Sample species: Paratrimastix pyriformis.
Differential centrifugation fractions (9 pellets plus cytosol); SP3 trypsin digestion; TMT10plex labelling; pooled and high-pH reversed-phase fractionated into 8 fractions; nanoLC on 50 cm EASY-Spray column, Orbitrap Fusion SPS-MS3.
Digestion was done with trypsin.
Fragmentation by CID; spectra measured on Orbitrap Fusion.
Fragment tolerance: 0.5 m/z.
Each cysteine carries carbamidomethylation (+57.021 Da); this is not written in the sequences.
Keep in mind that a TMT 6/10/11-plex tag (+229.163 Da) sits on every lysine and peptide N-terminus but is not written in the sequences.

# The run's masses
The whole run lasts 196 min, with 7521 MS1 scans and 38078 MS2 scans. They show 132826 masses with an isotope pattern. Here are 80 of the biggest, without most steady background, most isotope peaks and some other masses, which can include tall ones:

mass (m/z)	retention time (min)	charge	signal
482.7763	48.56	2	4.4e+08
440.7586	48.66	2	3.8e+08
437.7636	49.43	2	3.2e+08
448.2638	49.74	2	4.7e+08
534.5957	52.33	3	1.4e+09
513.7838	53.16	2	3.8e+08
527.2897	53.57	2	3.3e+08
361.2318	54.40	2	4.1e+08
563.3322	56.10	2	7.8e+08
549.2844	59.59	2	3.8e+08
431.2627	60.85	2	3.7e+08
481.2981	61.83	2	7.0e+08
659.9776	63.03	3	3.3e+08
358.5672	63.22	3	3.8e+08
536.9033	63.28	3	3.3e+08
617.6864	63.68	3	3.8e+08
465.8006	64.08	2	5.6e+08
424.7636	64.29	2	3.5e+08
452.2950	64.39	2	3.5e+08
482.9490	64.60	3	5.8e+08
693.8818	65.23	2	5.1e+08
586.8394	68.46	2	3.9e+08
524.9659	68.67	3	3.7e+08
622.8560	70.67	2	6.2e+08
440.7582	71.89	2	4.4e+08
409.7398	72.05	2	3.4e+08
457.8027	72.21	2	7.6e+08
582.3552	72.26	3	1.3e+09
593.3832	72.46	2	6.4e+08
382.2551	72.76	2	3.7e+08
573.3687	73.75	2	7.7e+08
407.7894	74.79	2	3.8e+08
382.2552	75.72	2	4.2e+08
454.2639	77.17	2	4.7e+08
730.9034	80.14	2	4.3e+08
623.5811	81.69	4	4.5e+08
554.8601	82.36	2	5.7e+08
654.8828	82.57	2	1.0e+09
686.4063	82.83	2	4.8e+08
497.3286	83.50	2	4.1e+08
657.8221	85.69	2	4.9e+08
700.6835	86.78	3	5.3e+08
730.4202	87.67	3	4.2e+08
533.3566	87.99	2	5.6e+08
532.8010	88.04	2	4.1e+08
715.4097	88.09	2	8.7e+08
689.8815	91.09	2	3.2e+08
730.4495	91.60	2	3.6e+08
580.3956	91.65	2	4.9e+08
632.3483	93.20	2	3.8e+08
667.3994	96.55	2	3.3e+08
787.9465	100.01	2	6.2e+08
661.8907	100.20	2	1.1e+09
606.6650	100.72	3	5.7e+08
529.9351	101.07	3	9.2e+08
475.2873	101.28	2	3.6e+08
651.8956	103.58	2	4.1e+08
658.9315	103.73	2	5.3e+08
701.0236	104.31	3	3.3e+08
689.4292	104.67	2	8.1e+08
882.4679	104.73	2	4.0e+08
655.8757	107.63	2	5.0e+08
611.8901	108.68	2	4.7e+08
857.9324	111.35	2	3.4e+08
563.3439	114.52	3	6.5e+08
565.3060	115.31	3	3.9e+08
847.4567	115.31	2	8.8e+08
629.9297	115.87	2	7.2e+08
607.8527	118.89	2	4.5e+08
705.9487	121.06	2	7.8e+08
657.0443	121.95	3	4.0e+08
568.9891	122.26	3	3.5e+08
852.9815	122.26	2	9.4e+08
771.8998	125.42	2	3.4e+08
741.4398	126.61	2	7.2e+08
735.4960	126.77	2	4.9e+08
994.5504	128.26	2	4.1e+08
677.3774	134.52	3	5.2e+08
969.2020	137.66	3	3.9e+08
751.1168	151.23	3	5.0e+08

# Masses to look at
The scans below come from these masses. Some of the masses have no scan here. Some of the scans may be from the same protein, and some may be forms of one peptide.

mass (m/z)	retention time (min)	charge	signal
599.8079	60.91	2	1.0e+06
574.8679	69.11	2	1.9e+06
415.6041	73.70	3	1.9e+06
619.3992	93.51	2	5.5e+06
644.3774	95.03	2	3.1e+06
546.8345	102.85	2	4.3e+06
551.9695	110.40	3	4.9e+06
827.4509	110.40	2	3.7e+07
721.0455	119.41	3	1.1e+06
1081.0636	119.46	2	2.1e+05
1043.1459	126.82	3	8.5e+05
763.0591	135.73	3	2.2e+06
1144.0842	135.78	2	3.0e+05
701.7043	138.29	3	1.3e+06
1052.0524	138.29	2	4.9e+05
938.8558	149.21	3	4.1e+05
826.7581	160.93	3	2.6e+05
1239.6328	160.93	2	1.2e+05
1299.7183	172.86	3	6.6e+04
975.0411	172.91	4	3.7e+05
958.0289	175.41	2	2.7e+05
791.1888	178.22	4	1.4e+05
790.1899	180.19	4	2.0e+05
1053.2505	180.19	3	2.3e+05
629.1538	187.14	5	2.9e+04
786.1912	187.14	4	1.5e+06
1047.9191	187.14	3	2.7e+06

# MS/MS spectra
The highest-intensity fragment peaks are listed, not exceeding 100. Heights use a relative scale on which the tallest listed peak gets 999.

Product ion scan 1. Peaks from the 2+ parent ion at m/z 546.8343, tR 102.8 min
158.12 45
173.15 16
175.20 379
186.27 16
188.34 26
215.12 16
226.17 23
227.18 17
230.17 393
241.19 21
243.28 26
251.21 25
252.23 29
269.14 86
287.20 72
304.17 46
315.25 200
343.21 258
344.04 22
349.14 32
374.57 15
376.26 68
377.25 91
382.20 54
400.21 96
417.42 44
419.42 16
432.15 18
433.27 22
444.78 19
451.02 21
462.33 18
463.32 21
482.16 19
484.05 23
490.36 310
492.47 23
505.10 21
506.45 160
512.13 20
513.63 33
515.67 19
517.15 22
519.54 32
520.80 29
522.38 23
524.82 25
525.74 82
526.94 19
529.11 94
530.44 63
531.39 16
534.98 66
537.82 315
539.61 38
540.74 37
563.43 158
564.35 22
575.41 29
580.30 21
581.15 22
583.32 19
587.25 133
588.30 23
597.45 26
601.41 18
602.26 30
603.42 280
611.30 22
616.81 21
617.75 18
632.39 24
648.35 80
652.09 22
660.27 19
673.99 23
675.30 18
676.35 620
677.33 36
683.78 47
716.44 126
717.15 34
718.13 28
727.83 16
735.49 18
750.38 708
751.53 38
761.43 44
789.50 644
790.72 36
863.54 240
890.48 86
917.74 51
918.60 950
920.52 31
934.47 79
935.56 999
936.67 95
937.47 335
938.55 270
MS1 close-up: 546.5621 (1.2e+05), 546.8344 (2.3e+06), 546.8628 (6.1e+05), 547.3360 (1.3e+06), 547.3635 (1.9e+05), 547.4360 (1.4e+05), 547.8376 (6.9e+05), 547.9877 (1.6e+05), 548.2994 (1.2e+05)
Putative peptide: unidentified

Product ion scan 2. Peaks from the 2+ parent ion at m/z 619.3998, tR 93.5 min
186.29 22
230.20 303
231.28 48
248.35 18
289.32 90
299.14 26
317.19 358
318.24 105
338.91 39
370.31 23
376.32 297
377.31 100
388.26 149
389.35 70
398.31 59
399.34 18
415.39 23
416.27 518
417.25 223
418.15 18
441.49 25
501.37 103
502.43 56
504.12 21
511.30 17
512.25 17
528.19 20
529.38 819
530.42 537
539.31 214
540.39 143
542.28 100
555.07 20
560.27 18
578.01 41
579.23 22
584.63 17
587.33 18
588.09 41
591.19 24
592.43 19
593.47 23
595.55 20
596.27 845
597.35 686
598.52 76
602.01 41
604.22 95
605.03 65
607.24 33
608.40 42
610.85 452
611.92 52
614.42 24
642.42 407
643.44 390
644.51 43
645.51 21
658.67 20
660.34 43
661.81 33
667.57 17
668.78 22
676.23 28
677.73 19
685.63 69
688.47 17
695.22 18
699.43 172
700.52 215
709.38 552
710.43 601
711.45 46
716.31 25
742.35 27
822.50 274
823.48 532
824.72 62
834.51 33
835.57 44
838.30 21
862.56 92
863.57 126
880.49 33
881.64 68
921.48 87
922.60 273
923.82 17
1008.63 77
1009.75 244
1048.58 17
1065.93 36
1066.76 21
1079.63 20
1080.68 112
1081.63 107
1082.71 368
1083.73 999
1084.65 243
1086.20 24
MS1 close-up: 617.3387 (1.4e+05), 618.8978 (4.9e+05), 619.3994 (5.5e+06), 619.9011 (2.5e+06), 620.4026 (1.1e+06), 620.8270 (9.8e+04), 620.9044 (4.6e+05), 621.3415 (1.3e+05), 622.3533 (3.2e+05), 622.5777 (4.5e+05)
Putative peptide: SVILGYK
Match probability: 99%
Fragment ions: 289.32 -> a(1), 317.19 -> b(1), 376.32 -> y(1), 377.31 -> y(1) isotope, 388.26 -> a(2), 398.31 -> b(2)-H2O, 399.34 -> b(2)-H2O isotope, 416.27 -> b(2), 501.37 -> a(3), 511.30 -> b(3)-H2O, 529.38 -> b(3), 539.31 -> y(2), 596.27 -> y(3), 610.85 -> parent-H2O(2+), 614.42 -> a(4), 642.42 -> b(4), 699.43 -> b(5), 709.38 -> y(4), 822.50 -> y(5), 834.51 -> a(6), 862.56 -> b(6), 921.48 -> y(6)

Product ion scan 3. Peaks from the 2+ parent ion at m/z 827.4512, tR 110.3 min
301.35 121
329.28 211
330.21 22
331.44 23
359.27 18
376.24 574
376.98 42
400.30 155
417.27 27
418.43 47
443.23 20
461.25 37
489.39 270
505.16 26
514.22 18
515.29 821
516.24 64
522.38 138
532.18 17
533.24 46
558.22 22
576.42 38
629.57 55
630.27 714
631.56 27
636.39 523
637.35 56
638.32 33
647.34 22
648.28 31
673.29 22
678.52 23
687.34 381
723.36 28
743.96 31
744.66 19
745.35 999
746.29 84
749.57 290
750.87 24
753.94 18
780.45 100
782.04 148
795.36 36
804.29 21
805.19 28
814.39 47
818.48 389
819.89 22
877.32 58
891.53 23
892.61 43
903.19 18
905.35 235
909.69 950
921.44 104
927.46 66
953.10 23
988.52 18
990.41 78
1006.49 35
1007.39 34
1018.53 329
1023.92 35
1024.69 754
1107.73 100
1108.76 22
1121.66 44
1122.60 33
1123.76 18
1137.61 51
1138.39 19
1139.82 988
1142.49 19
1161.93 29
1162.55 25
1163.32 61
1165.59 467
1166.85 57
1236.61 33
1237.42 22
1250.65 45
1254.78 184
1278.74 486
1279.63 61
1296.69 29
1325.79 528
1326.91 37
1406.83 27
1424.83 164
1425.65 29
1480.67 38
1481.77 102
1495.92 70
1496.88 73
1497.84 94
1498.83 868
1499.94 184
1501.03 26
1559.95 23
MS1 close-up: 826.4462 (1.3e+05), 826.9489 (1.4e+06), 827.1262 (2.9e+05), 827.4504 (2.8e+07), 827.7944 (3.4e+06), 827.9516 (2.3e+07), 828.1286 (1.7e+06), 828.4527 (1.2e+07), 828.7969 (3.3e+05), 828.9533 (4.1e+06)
Putative peptide: VADDDCIFIK
Match probability: 99%
Fragment ions: 301.35 -> a(1), 329.28 -> b(1), 359.27 -> y(1)-NH3, 376.24 -> y(1), 400.30 -> b(2), 489.39 -> y(2), 515.29 -> b(3), 516.24 -> b(3) isotope, 630.27 -> b(4), 636.39 -> y(3), 637.35 -> y(3) isotope, 745.35 -> b(5), 746.29 -> b(5) isotope, 749.57 -> y(4), 818.48 -> parent-H2O(2+), 892.61 -> y(5)-NH3, 905.35 -> b(6), 909.69 -> y(5), 1018.53 -> b(7), 1024.69 -> y(6), 1121.66 -> y(7)-H2O, 1137.61 -> a(8), 1139.82 -> y(7), 1165.59 -> b(8), 1236.61 -> y(8)-H2O, 1237.42 -> y(8)-H2O isotope, 1250.65 -> a(9), 1254.78 -> y(8), 1278.74 -> b(9), 1279.63 -> b(9) isotope, 1325.79 -> y(9), 1326.91 -> y(9) isotope

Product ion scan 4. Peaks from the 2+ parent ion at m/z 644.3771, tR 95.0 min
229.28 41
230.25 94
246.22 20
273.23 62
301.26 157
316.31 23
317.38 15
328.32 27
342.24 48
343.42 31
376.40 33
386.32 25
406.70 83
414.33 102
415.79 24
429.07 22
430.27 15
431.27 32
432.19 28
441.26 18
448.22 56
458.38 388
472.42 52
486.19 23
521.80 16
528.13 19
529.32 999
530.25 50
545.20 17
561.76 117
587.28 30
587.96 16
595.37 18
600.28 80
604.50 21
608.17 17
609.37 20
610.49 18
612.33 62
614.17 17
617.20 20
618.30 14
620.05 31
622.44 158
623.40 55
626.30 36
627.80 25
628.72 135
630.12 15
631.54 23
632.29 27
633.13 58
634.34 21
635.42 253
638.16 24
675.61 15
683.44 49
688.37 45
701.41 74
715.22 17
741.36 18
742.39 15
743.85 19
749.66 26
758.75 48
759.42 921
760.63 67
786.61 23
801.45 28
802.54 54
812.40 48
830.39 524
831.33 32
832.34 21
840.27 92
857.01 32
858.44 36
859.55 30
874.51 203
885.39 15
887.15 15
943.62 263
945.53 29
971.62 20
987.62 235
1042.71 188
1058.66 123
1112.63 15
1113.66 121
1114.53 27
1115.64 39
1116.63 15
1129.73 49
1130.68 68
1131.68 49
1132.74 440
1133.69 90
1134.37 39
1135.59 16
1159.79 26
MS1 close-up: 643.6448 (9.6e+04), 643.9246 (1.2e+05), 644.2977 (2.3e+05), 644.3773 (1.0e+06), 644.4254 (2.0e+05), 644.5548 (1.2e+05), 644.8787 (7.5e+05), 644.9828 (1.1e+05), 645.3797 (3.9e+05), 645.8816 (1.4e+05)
Putative peptide: ALDATELVAR
Match probability: 99%
Fragment ions: 246.22 -> y(2), 273.23 -> a(1), 301.26 -> b(1), 328.32 -> y(3)-NH3, 386.32 -> a(2), 414.33 -> b(2), 458.38 -> y(4), 529.32 -> b(3), 530.25 -> b(3) isotope, 600.28 -> b(4), 635.42 -> parent-H2O(2+), 683.44 -> b(5)-H2O, 688.37 -> y(6), 701.41 -> b(5), 759.42 -> y(7), 802.54 -> a(6), 812.40 -> b(6)-H2O, 830.39 -> b(6), 831.33 -> b(6) isotope, 874.51 -> y(8), 943.62 -> b(7), 987.62 -> y(9), 1042.71 -> b(8), 1113.66 -> b(9), 1114.53 -> b(9) isotope

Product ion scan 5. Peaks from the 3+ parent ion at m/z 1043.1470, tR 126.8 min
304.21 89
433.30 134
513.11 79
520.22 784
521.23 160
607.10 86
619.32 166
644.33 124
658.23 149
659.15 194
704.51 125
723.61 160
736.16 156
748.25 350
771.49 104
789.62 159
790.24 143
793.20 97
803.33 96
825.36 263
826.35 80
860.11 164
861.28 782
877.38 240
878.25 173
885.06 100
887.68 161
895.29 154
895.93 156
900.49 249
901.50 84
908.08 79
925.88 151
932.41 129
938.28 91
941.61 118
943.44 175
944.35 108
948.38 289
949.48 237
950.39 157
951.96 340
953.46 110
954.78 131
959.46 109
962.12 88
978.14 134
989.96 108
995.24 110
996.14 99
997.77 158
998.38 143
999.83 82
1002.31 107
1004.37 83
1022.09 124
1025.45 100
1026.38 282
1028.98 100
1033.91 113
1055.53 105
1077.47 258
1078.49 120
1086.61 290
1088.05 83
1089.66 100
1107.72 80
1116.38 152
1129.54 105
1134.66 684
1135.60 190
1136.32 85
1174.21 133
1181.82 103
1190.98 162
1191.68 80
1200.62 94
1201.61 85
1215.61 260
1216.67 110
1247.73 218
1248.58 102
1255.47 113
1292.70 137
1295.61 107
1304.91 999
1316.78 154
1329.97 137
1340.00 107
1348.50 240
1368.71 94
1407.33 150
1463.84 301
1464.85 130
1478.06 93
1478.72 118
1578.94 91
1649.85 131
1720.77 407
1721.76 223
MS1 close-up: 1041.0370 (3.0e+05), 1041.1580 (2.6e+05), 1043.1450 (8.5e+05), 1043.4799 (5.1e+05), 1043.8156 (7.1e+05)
Putative peptide: NLSNLEGEETFDAACLGEAEEVSEER
Match probability: 99%
Fragment ions: 304.21 -> y(2), 433.30 -> y(3), 520.22 -> y(4), 521.23 -> y(4) isotope, 619.32 -> y(5), 704.51 -> y(12)(2+), 748.25 -> y(6), 771.49 -> b(5), 825.36 -> b(13)(2+), 861.28 -> b(14)(2+), 877.38 -> y(7), 878.25 -> y(7) isotope, 900.49 -> b(6), 901.50 -> b(6) isotope, 948.38 -> y(8), 997.77 -> b(16)(2+), 1077.47 -> y(9), 1078.49 -> y(9) isotope, 1086.61 -> b(8), 1134.66 -> y(10), 1135.60 -> y(10) isotope, 1215.61 -> b(9), 1216.67 -> b(9) isotope, 1247.73 -> y(11), 1248.58 -> y(11) isotope, 1292.70 -> y(23)(2+), 1295.61 -> b(22)-H2O(2+), 1304.91 -> b(22)(2+), 1316.78 -> b(10), 1463.84 -> b(11), 1464.85 -> b(11) isotope, 1478.72 -> y(13), 1649.85 -> b(13), 1720.77 -> b(14), 1721.76 -> b(14) isotope

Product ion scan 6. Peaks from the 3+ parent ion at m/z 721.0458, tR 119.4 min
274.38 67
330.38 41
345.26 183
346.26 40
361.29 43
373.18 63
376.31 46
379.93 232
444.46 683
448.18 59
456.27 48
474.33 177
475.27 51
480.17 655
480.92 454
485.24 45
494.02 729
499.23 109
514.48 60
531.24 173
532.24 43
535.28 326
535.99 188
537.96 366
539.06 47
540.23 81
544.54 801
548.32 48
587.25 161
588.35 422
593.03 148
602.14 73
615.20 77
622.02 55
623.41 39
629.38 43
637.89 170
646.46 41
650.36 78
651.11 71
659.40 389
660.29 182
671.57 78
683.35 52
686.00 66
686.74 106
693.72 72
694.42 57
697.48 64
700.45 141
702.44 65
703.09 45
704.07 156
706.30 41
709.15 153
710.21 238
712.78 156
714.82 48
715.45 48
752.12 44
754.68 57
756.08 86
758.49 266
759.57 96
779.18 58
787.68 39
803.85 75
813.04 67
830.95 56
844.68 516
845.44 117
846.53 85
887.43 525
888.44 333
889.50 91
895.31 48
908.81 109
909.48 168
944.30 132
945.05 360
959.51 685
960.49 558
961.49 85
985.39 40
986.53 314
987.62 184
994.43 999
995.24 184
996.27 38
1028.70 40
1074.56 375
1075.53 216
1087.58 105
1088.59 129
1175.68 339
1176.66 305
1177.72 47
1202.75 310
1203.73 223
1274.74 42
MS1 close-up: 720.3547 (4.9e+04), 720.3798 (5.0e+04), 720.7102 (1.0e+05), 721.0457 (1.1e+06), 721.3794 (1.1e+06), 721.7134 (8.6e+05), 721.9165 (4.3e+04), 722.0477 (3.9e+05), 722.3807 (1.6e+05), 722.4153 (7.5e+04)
Putative peptide: MGIQVEVTDPM(+15.99)QLEAVR
Match probability: 99%
Fragment ions: 345.26 -> y(3), 361.29 -> b(1), 379.93 -> b(5)(2+), 456.27 -> y(4)-H2O, 474.33 -> y(4), 475.27 -> y(4) isotope, 480.17 -> y(8)(2+), 531.24 -> b(3), 532.24 -> b(3) isotope, 535.28 -> b(8)-H2O(2+), 537.96 -> y(9)(2+), 544.54 -> b(8)(2+), 587.25 -> y(5), 588.35 -> y(10)(2+), 593.03 -> b(9)-H2O(2+), 637.89 -> y(11)(2+), 650.36 -> b(10)(2+), 659.40 -> b(4), 660.29 -> b(4) isotope, 697.48 -> y(6)-H2O, 702.44 -> y(12)(2+), 715.45 -> y(6), 752.12 -> y(13)(2+), 758.49 -> b(5), 759.57 -> b(5) isotope, 844.68 -> b(13)(2+), 887.43 -> b(6), 888.44 -> b(6) isotope, 959.51 -> y(8), 986.53 -> b(7), 987.62 -> b(7) isotope, 994.43 -> b(16)(2+), 1074.56 -> y(9), 1075.53 -> y(9) isotope, 1087.58 -> b(8), 1175.68 -> y(10), 1176.66 -> y(10) isotope, 1202.75 -> b(9), 1203.73 -> b(9) isotope, 1274.74 -> y(11)

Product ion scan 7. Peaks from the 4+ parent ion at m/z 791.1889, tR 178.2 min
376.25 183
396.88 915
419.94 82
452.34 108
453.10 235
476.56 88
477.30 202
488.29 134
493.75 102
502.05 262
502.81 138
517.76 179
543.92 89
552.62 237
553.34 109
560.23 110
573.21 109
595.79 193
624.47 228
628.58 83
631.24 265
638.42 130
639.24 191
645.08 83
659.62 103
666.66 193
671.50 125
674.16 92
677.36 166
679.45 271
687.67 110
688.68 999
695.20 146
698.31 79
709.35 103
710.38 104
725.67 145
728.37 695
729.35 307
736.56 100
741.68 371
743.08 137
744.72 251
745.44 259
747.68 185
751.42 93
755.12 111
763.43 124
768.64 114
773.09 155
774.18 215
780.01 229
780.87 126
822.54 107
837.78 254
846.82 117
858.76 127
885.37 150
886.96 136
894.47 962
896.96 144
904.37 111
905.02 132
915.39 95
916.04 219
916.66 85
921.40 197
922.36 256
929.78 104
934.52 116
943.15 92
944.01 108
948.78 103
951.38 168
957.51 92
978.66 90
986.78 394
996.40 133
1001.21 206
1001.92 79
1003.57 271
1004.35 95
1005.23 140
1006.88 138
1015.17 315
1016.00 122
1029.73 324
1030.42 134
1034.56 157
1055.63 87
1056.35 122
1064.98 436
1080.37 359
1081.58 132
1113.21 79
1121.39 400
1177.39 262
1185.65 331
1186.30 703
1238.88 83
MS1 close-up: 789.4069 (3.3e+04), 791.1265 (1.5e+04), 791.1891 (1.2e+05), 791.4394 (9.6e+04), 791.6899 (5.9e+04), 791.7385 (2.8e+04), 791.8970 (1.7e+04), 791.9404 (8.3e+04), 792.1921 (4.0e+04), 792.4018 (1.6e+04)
Putative peptide: W(+3.99)SGLNLVTGDVINNLAAGVLEPAM(+15.99)TK
Match probability: 80%
Fragment ions: 376.25 -> y(1), 396.88 -> y(5)(2+), 477.30 -> y(2), 624.47 -> y(3), 677.36 -> b(4) or y(4)-H2O, 695.20 -> y(4), 837.78 -> y(14)(2+), 894.47 -> y(15)(2+), 904.37 -> b(6) or y(6)-NH3, 921.40 -> y(6), 986.78 -> b(17)(2+), 1001.21 -> y(17)(2+), 1003.57 -> b(7), 1015.17 -> b(18)(2+), 1029.73 -> y(18)(2+), 1034.56 -> y(7), 1064.98 -> b(19)(2+), 1080.37 -> y(19)(2+), 1121.39 -> b(20)(2+), 1185.65 -> b(21)(2+), 1186.30 -> y(21)(2+)

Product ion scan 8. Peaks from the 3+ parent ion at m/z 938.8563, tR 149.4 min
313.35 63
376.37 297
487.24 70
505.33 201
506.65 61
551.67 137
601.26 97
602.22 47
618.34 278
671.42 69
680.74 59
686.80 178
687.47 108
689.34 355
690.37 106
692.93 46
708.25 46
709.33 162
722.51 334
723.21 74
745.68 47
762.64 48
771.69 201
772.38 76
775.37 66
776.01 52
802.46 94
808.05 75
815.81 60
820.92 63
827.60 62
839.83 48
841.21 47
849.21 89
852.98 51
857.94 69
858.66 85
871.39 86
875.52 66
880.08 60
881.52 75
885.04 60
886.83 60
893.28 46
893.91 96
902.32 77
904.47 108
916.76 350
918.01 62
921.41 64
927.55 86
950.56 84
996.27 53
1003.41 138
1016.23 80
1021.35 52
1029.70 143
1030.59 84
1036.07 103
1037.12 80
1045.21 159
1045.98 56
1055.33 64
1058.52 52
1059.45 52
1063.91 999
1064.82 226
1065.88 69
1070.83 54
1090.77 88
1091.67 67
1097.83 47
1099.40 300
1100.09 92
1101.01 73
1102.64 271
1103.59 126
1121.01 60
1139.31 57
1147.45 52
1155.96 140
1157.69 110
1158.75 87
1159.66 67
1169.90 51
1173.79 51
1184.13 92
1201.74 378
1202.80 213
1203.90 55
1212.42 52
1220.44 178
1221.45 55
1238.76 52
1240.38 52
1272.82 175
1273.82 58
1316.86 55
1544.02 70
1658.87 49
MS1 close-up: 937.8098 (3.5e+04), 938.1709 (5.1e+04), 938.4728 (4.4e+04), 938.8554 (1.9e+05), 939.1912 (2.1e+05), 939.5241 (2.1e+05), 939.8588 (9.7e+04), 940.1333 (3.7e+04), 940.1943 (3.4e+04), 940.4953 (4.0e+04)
Putative peptide: TLESDEVVVGGGAVDGALNIALEK
Match probability: 99%
Fragment ions: 376.37 -> y(1), 505.33 -> y(2), 618.34 -> y(3), 671.42 -> y(4)-H2O, 686.80 -> b(12)(2+) or y(11)(2+), 689.34 -> y(4), 690.37 -> y(4) isotope, 775.37 -> b(5), 802.46 -> y(5), 849.21 -> b(16)-H2O(2+), 857.94 -> b(16)(2+), 893.91 -> b(17)(2+), 904.47 -> b(6), 916.76 -> y(6), 1003.41 -> b(7), 1029.70 -> y(7), 1030.59 -> y(7) isotope, 1063.91 -> b(20)(2+), 1099.40 -> b(21)(2+), 1102.64 -> b(8), 1103.59 -> b(8) isotope, 1155.96 -> b(22)(2+), 1157.69 -> y(9), 1158.75 -> y(9) isotope, 1201.74 -> b(9), 1202.80 -> b(9) isotope, 1220.44 -> b(23)(2+), 1272.82 -> y(10), 1273.82 -> y(10) isotope

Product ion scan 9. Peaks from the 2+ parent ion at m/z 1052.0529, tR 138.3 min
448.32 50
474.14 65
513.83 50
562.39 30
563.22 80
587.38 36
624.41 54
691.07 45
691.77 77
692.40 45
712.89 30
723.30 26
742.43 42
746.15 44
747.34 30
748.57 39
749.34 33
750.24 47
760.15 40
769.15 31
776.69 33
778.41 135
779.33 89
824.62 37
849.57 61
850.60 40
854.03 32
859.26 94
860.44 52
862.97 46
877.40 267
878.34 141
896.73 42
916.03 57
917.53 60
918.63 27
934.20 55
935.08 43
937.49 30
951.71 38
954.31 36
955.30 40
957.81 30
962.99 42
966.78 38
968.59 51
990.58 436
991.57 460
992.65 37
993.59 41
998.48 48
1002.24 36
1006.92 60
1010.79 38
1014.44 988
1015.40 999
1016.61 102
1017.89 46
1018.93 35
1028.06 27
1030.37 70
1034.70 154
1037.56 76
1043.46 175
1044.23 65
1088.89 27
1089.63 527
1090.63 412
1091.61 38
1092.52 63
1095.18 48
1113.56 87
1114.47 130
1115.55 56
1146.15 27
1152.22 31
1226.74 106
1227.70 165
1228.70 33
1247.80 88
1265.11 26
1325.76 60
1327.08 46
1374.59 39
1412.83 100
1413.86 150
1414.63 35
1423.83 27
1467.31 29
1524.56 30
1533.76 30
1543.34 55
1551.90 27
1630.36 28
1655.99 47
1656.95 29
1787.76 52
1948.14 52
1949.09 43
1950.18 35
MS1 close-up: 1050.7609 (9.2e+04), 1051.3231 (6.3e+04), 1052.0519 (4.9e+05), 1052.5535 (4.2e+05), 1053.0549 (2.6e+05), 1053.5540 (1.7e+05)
Putative peptide: SMNESVLVPGICLPMAR
Match probability: 99%
Fragment ions: 448.32 -> b(2), 562.39 -> b(3), 587.38 -> y(5), 778.41 -> b(5), 849.57 -> a(6), 877.40 -> b(6), 878.34 -> b(6) isotope, 917.53 -> y(8), 918.63 -> y(8) isotope, 990.58 -> b(7), 1014.44 -> y(9), 1089.63 -> b(8), 1090.63 -> b(8) isotope, 1113.56 -> y(10), 1226.74 -> y(11), 1325.76 -> y(12), 1412.83 -> y(13), 1655.99 -> y(15), 1656.95 -> y(15) isotope

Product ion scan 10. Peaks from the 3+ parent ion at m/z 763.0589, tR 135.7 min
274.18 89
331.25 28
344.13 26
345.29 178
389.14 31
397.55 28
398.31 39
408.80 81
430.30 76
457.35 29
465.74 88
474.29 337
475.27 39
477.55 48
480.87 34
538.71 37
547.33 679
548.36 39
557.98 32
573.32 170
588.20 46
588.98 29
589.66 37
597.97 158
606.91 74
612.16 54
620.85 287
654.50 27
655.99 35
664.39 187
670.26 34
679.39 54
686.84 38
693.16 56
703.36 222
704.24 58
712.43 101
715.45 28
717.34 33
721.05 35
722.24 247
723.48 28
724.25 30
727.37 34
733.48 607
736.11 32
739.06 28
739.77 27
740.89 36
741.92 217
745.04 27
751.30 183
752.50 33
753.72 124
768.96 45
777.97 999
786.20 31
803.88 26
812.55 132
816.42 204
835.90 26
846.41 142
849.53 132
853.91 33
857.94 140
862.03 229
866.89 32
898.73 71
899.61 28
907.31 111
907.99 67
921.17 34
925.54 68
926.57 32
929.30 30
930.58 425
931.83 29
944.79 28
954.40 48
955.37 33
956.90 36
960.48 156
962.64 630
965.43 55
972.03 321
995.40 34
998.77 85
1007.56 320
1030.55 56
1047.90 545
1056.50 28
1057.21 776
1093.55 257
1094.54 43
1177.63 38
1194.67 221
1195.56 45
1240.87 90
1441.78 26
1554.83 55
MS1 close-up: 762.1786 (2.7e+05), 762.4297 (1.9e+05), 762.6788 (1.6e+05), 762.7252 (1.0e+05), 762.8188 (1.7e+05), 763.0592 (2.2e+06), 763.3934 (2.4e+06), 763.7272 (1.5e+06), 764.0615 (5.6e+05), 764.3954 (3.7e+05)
Putative peptide: TVSADINYFSNLCVEAVR
Match probability: 99%
Fragment ions: 274.18 -> y(2), 331.25 -> b(1), 345.29 -> y(3), 408.80 -> b(6)(2+), 430.30 -> b(2), 465.74 -> b(7)(2+), 474.29 -> y(4), 475.27 -> y(4) isotope, 547.33 -> b(8)(2+), 573.32 -> y(5), 597.97 -> y(10)(2+), 620.85 -> b(9)(2+), 664.39 -> b(10)(2+), 679.39 -> y(11)(2+), 703.36 -> b(5), 704.24 -> b(5) isotope, 712.43 -> b(11)-H2O(2+), 715.45 -> y(6)-H2O, 733.48 -> y(6), 777.97 -> b(12)(2+), 816.42 -> b(6), 846.41 -> y(7), 857.94 -> b(13)(2+), 907.31 -> b(14)(2+), 930.58 -> b(7), 960.48 -> y(8), 972.03 -> b(15)(2+), 998.77 -> b(16)-H2O(2+), 1007.56 -> b(16)(2+), 1030.55 -> y(9)-NH3, 1047.90 -> b(17)-H2O(2+), 1057.21 -> b(17)(2+), 1093.55 -> b(8), 1094.54 -> b(8) isotope, 1194.67 -> y(10), 1195.56 -> y(10) isotope, 1441.78 -> b(11), 1554.83 -> b(12)

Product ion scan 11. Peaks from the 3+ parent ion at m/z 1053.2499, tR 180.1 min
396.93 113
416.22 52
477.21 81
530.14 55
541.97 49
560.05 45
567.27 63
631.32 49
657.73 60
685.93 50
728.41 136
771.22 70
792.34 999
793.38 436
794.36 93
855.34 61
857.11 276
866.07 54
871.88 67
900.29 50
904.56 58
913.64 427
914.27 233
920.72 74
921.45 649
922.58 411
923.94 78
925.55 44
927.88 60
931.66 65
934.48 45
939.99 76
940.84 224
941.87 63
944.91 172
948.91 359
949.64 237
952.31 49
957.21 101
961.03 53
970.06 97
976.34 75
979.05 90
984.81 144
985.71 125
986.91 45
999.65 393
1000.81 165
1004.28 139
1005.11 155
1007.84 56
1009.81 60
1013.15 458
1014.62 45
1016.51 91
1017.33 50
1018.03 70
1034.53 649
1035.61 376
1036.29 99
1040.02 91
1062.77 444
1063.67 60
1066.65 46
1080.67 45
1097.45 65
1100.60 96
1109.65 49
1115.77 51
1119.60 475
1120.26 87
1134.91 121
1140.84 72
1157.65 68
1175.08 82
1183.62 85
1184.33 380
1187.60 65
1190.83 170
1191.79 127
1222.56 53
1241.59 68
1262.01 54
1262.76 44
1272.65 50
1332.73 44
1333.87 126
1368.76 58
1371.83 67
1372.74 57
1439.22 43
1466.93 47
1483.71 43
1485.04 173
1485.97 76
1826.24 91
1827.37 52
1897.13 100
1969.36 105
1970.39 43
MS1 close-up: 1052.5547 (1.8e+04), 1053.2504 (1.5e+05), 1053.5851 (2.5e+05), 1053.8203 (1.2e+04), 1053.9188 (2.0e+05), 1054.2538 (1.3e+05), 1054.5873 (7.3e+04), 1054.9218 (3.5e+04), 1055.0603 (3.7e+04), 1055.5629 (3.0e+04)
Putative peptide: WSGLNLVTGDVINNLAAGVLEPAM(+15.99)TK
Match probability: 99%
Fragment ions: 396.93 -> y(5)(2+), 416.22 -> b(1), 477.21 -> y(2), 792.34 -> y(5), 793.38 -> y(5) isotope, 857.11 -> b(14)(2+), 913.64 -> b(15)(2+), 921.45 -> y(6), 922.58 -> y(6) isotope, 939.99 -> b(16)-H2O(2+), 948.91 -> b(16)(2+), 984.81 -> b(17)(2+), 999.65 -> b(7), 1000.81 -> b(7) isotope, 1004.28 -> b(18)-H2O(2+), 1013.15 -> b(18)(2+), 1016.51 -> y(7)-H2O, 1017.33 -> y(7)-H2O isotope, 1034.53 -> y(7), 1035.61 -> y(7) isotope, 1062.77 -> b(19)(2+), 1100.60 -> b(8), 1115.77 -> y(8)-H2O, 1119.60 -> b(20)(2+), 1157.65 -> b(9), 1183.62 -> b(21)(2+), 1190.83 -> y(9), 1191.79 -> y(9) isotope, 1272.65 -> b(10), 1332.73 -> y(11), 1466.93 -> b(12)-H2O, 1485.04 -> b(12), 1485.97 -> b(12) isotope, 1826.24 -> b(15), 1827.37 -> b(15) isotope, 1897.13 -> b(16)

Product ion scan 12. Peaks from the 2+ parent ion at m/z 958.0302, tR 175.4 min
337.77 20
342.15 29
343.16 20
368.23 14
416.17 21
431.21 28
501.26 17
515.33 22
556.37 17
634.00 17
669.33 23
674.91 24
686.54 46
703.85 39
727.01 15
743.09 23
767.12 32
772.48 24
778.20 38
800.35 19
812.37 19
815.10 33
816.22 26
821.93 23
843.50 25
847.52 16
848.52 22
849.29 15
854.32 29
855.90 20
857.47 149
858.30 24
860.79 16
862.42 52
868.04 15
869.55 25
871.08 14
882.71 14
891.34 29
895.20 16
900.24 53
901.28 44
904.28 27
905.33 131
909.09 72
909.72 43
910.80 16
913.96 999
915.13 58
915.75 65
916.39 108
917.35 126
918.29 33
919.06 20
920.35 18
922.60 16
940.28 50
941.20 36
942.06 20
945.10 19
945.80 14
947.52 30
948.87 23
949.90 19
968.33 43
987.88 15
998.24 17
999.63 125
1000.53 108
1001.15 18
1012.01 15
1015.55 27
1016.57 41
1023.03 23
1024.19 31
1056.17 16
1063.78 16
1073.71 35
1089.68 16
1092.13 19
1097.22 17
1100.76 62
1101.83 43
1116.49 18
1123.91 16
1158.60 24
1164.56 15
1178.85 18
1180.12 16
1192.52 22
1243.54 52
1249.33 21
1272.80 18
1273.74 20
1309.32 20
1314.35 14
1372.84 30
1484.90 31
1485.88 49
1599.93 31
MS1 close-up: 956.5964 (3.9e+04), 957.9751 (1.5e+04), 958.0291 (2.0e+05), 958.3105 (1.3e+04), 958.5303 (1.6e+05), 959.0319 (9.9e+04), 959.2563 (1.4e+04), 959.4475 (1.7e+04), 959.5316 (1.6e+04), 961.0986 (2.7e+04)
Compared with scan 11, this peptide measures about 1242.68 Da lighter. The peaks in common include scan 11's b(1), b(7), b(8) and b(12).
Putative peptide: WSGLNLVTGDVINNLA
Match probability: 65%
Fragment ions: 416.17 -> b(1), 431.21 -> y(4), 916.39 -> y(9), 999.63 -> b(7), 1015.55 -> y(10), 1100.76 -> b(8), 1101.83 -> b(8) isotope, 1484.90 -> b(12)

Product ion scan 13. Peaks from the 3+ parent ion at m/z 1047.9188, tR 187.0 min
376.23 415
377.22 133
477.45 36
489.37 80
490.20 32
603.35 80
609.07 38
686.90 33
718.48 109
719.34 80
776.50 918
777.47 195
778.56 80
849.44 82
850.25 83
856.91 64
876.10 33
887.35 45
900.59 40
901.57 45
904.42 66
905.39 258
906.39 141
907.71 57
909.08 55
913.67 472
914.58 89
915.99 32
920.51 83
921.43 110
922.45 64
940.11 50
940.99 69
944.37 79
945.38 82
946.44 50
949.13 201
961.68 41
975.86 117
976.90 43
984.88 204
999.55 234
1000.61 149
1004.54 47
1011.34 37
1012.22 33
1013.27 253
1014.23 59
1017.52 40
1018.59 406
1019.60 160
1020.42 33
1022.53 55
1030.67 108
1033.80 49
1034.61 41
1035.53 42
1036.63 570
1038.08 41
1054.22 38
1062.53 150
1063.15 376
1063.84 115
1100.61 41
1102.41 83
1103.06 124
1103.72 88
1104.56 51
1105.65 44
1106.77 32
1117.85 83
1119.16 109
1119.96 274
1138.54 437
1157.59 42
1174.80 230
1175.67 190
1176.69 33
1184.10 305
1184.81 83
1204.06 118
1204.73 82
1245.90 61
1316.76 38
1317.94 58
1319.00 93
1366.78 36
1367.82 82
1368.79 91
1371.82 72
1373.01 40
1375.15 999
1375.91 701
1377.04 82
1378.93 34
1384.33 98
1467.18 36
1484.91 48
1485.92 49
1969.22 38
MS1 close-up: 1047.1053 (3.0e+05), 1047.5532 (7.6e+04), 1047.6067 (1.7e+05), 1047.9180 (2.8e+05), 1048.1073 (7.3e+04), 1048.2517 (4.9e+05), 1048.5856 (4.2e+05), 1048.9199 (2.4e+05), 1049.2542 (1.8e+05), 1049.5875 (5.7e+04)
Relative to scan 11, the neutral mass is about 15.99 Da lighter. Recurring here: that scan's b(15)(2+), b(16)(2+), b(17)(2+), b(18)(2+), b(19)(2+), b(20)(2+), b(21)(2+) and y(2). Shifted by that mass: scan 11's y(5) to 776.50, y(6) to 905.39, y(7) to 1018.59, y(11) to 1316.76.
Putative peptide: WSGLNLVTGDVINNLAAGVLEPAMTK
Match probability: 99%
Fragment ions: 376.23 -> y(1), 377.22 -> y(1) isotope, 477.45 -> y(2), 776.50 -> y(5), 777.47 -> y(5) isotope, 856.91 -> b(14)(2+), 900.59 -> b(6), 905.39 -> y(6), 906.39 -> y(6) isotope, 913.67 -> b(15)(2+), 940.11 -> b(16)-H2O(2+), 949.13 -> b(16)(2+), 984.88 -> b(17)(2+), 999.55 -> b(7), 1000.61 -> b(7) isotope, 1013.27 -> b(18)(2+), 1018.59 -> y(7), 1019.60 -> y(7) isotope, 1062.53 -> b(19)(2+), 1119.16 -> b(20)(2+), 1174.80 -> y(9) or b(21)-H2O(2+), 1184.10 -> b(21)(2+), 1316.76 -> y(11), 1371.82 -> b(11), 1373.01 -> b(11) isotope, 1484.91 -> b(12), 1485.92 -> b(12) isotope

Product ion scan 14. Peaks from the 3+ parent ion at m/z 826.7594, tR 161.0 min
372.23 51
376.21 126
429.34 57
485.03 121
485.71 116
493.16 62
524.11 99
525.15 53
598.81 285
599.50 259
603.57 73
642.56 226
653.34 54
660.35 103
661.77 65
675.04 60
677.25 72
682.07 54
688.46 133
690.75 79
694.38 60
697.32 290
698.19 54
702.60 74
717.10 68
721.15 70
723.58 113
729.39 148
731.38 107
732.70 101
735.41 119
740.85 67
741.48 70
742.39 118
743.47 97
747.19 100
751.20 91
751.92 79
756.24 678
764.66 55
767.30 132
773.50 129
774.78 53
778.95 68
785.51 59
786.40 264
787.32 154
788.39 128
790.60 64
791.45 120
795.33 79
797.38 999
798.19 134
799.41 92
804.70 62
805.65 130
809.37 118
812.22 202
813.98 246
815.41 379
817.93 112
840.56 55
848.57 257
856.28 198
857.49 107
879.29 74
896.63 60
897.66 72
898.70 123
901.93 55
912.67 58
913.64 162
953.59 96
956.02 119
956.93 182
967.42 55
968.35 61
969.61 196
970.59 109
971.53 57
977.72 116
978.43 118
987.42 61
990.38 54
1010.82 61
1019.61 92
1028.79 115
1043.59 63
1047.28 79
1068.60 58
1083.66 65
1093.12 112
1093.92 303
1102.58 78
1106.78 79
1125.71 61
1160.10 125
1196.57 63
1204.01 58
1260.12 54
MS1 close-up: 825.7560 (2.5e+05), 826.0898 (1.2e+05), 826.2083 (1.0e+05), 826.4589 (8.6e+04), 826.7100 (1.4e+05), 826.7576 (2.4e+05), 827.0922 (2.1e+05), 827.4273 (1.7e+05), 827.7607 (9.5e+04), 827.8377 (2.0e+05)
Putative peptide: ATGGQVLLNLSNLEGEETFDAA
Match probability: 90%
Fragment ions: 524.11 -> y(5), 642.56 -> b(11)(2+), 653.34 -> y(6), 756.24 -> b(13)(2+), 913.64 -> b(16)(2+), 968.35 -> y(9), 969.61 -> b(8), 970.59 -> b(8) isotope, 1019.61 -> b(18)-H2O(2+), 1028.79 -> b(18)(2+), 1083.66 -> b(9), 1093.12 -> b(19)-H2O(2+), 1196.57 -> b(10)

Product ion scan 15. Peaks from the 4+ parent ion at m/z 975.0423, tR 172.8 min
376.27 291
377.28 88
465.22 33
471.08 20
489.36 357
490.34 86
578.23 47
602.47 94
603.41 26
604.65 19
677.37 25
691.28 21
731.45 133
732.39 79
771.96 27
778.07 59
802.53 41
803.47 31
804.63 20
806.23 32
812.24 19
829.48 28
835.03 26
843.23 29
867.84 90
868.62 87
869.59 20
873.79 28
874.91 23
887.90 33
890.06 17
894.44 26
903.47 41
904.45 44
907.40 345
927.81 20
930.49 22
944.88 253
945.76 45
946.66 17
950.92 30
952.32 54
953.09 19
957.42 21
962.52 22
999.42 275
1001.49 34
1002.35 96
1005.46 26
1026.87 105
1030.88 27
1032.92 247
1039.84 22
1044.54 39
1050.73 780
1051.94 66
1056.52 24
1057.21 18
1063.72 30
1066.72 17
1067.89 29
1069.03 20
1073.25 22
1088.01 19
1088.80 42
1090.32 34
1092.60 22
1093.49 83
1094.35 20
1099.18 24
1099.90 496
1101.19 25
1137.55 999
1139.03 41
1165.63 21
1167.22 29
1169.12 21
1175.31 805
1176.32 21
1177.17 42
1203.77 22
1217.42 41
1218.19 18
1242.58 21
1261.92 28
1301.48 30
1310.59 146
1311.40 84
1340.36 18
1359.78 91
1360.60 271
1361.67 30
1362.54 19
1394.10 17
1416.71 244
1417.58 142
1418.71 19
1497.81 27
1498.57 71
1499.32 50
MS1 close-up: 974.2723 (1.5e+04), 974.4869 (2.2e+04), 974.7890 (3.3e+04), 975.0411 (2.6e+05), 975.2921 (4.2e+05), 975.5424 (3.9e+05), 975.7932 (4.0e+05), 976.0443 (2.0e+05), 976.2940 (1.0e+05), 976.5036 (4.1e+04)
Putative peptide: VLCELSELQDKEVGDGTTSVVIYTAELLK
Match probability: 98%
Fragment ions: 376.27 -> y(1), 377.28 -> y(1) isotope, 489.36 -> y(2), 490.34 -> y(2) isotope, 602.47 -> y(3), 603.41 -> y(3) isotope, 731.45 -> y(4), 732.39 -> y(4) isotope, 802.53 -> y(5), 1310.59 -> b(20)(2+), 1359.78 -> b(21)(2+) or y(10)-H2O, 1416.71 -> b(10), 1417.58 -> b(10) isotope, 1497.81 -> b(23)(2+)

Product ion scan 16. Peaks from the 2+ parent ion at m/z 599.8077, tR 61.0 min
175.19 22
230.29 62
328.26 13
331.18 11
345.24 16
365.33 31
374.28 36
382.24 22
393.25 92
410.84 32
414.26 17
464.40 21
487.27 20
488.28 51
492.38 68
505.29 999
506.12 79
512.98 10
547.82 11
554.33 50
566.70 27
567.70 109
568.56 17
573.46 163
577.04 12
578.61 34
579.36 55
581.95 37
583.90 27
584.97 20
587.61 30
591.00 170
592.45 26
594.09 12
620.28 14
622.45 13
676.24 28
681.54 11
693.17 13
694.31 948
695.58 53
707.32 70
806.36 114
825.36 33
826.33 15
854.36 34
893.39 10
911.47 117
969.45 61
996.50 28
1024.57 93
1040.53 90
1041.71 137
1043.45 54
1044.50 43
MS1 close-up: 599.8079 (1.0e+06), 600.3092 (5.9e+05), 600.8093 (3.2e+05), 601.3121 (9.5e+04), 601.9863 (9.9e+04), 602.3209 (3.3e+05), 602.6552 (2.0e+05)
Putative peptide: YVSDCGIR
Match probability: 99%
Fragment ions: 175.19 -> y(1), 345.24 -> y(3), 365.33 -> a(1), 393.25 -> b(1), 464.40 -> a(2), 488.28 -> y(4)-NH3, 492.38 -> b(2), 505.29 -> y(4), 506.12 -> y(4) isotope, 579.36 -> b(3), 591.00 -> parent-H2O(2+), 694.31 -> b(4), 707.32 -> y(6), 806.36 -> y(7), 854.36 -> b(5), 893.39 -> b(6)-H2O, 911.47 -> b(6), 996.50 -> a(7), 1024.57 -> b(7)

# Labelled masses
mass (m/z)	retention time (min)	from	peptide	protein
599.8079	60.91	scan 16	YVSDCGIR	T-complex protein 1 subunit alpha (A0ABQ8UGI0)
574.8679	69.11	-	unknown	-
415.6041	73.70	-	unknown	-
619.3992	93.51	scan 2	SVILGYK	T-complex protein 1 subunit alpha (A0ABQ8UGI0)
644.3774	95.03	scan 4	ALDATELVAR	T-complex protein 1 subunit alpha (A0ABQ8UGI0)
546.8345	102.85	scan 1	unknown	-
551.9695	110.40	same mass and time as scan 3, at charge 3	VADDDCIFIK	T-complex protein 1 subunit alpha (A0ABQ8UGI0)
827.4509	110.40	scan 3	VADDDCIFIK	T-complex protein 1 subunit alpha (A0ABQ8UGI0)
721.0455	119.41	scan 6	MGIQVEVTDPM(+15.99)QLEAVR	T-complex protein 1 subunit alpha (A0ABQ8UGI0)
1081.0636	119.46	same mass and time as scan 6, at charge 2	MGIQVEVTDPM(+15.99)QLEAVR	T-complex protein 1 subunit alpha (A0ABQ8UGI0)
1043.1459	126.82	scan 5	NLSNLEGEETFDAACLGEAEEVSEER	T-complex protein 1 subunit alpha (A0ABQ8UGI0)
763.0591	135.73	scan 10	TVSADINYFSNLCVEAVR	T-complex protein 1 subunit alpha (A0ABQ8UGI0)
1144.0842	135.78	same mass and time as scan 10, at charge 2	TVSADINYFSNLCVEAVR	T-complex protein 1 subunit alpha (A0ABQ8UGI0)
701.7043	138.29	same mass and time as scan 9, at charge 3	SMNESVLVPGICLPMAR	T-complex protein 1 subunit alpha (A0ABQ8UGI0)
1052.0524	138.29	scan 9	SMNESVLVPGICLPMAR	T-complex protein 1 subunit alpha (A0ABQ8UGI0)
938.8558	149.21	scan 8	TLESDEVVVGGGAVDGALNIALEK	T-complex protein 1 subunit alpha (A0ABQ8UGI0)
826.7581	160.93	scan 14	ATGGQVLLNLSNLEGEETFDAA	T-complex protein 1 subunit alpha (A0ABQ8UGI0)
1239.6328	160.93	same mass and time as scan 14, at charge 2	ATGGQVLLNLSNLEGEETFDAA	T-complex protein 1 subunit alpha (A0ABQ8UGI0)
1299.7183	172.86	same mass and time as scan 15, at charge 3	VLCELSELQDKEVGDGTTSVVIYTAELLK	T-complex protein 1 subunit alpha (A0ABQ8UGI0)
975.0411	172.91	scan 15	VLCELSELQDKEVGDGTTSVVIYTAELLK	T-complex protein 1 subunit alpha (A0ABQ8UGI0)
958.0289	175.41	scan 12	WSGLNLVTGDVINNLA (uncertain)	T-complex protein 1 subunit alpha (A0ABQ8UGI0), if the peptide is right
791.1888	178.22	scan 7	W(+3.99)SGLNLVTGDVINNLAAGVLEPAM(+15.99)TK (uncertain)	T-complex protein 1 subunit alpha (A0ABQ8UGI0), if the peptide is right
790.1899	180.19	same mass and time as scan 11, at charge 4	WSGLNLVTGDVINNLAAGVLEPAM(+15.99)TK	T-complex protein 1 subunit alpha (A0ABQ8UGI0)
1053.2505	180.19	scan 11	WSGLNLVTGDVINNLAAGVLEPAM(+15.99)TK	T-complex protein 1 subunit alpha (A0ABQ8UGI0)
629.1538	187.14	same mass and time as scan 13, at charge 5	WSGLNLVTGDVINNLAAGVLEPAMTK	T-complex protein 1 subunit alpha (A0ABQ8UGI0)
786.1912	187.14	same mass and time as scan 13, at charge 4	WSGLNLVTGDVINNLAAGVLEPAMTK	T-complex protein 1 subunit alpha (A0ABQ8UGI0)
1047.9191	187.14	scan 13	WSGLNLVTGDVINNLAAGVLEPAMTK	T-complex protein 1 subunit alpha (A0ABQ8UGI0)

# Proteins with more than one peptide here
- Scans 2, 3, 4, 5, 6, 8, 9, 10, 11, 13, 14, 15 and 16: 12 peptides of T-complex protein 1 subunit alpha (PAPYR_5916, A0ABQ8UGI0). These scans cover residues 28-35, 459-487, 501-507, 545-562, 591-607, 635-651, 710-753, 790-813, 845-854 and 874-899 of its 933 residues. Scans 7 and 12 may belong here too.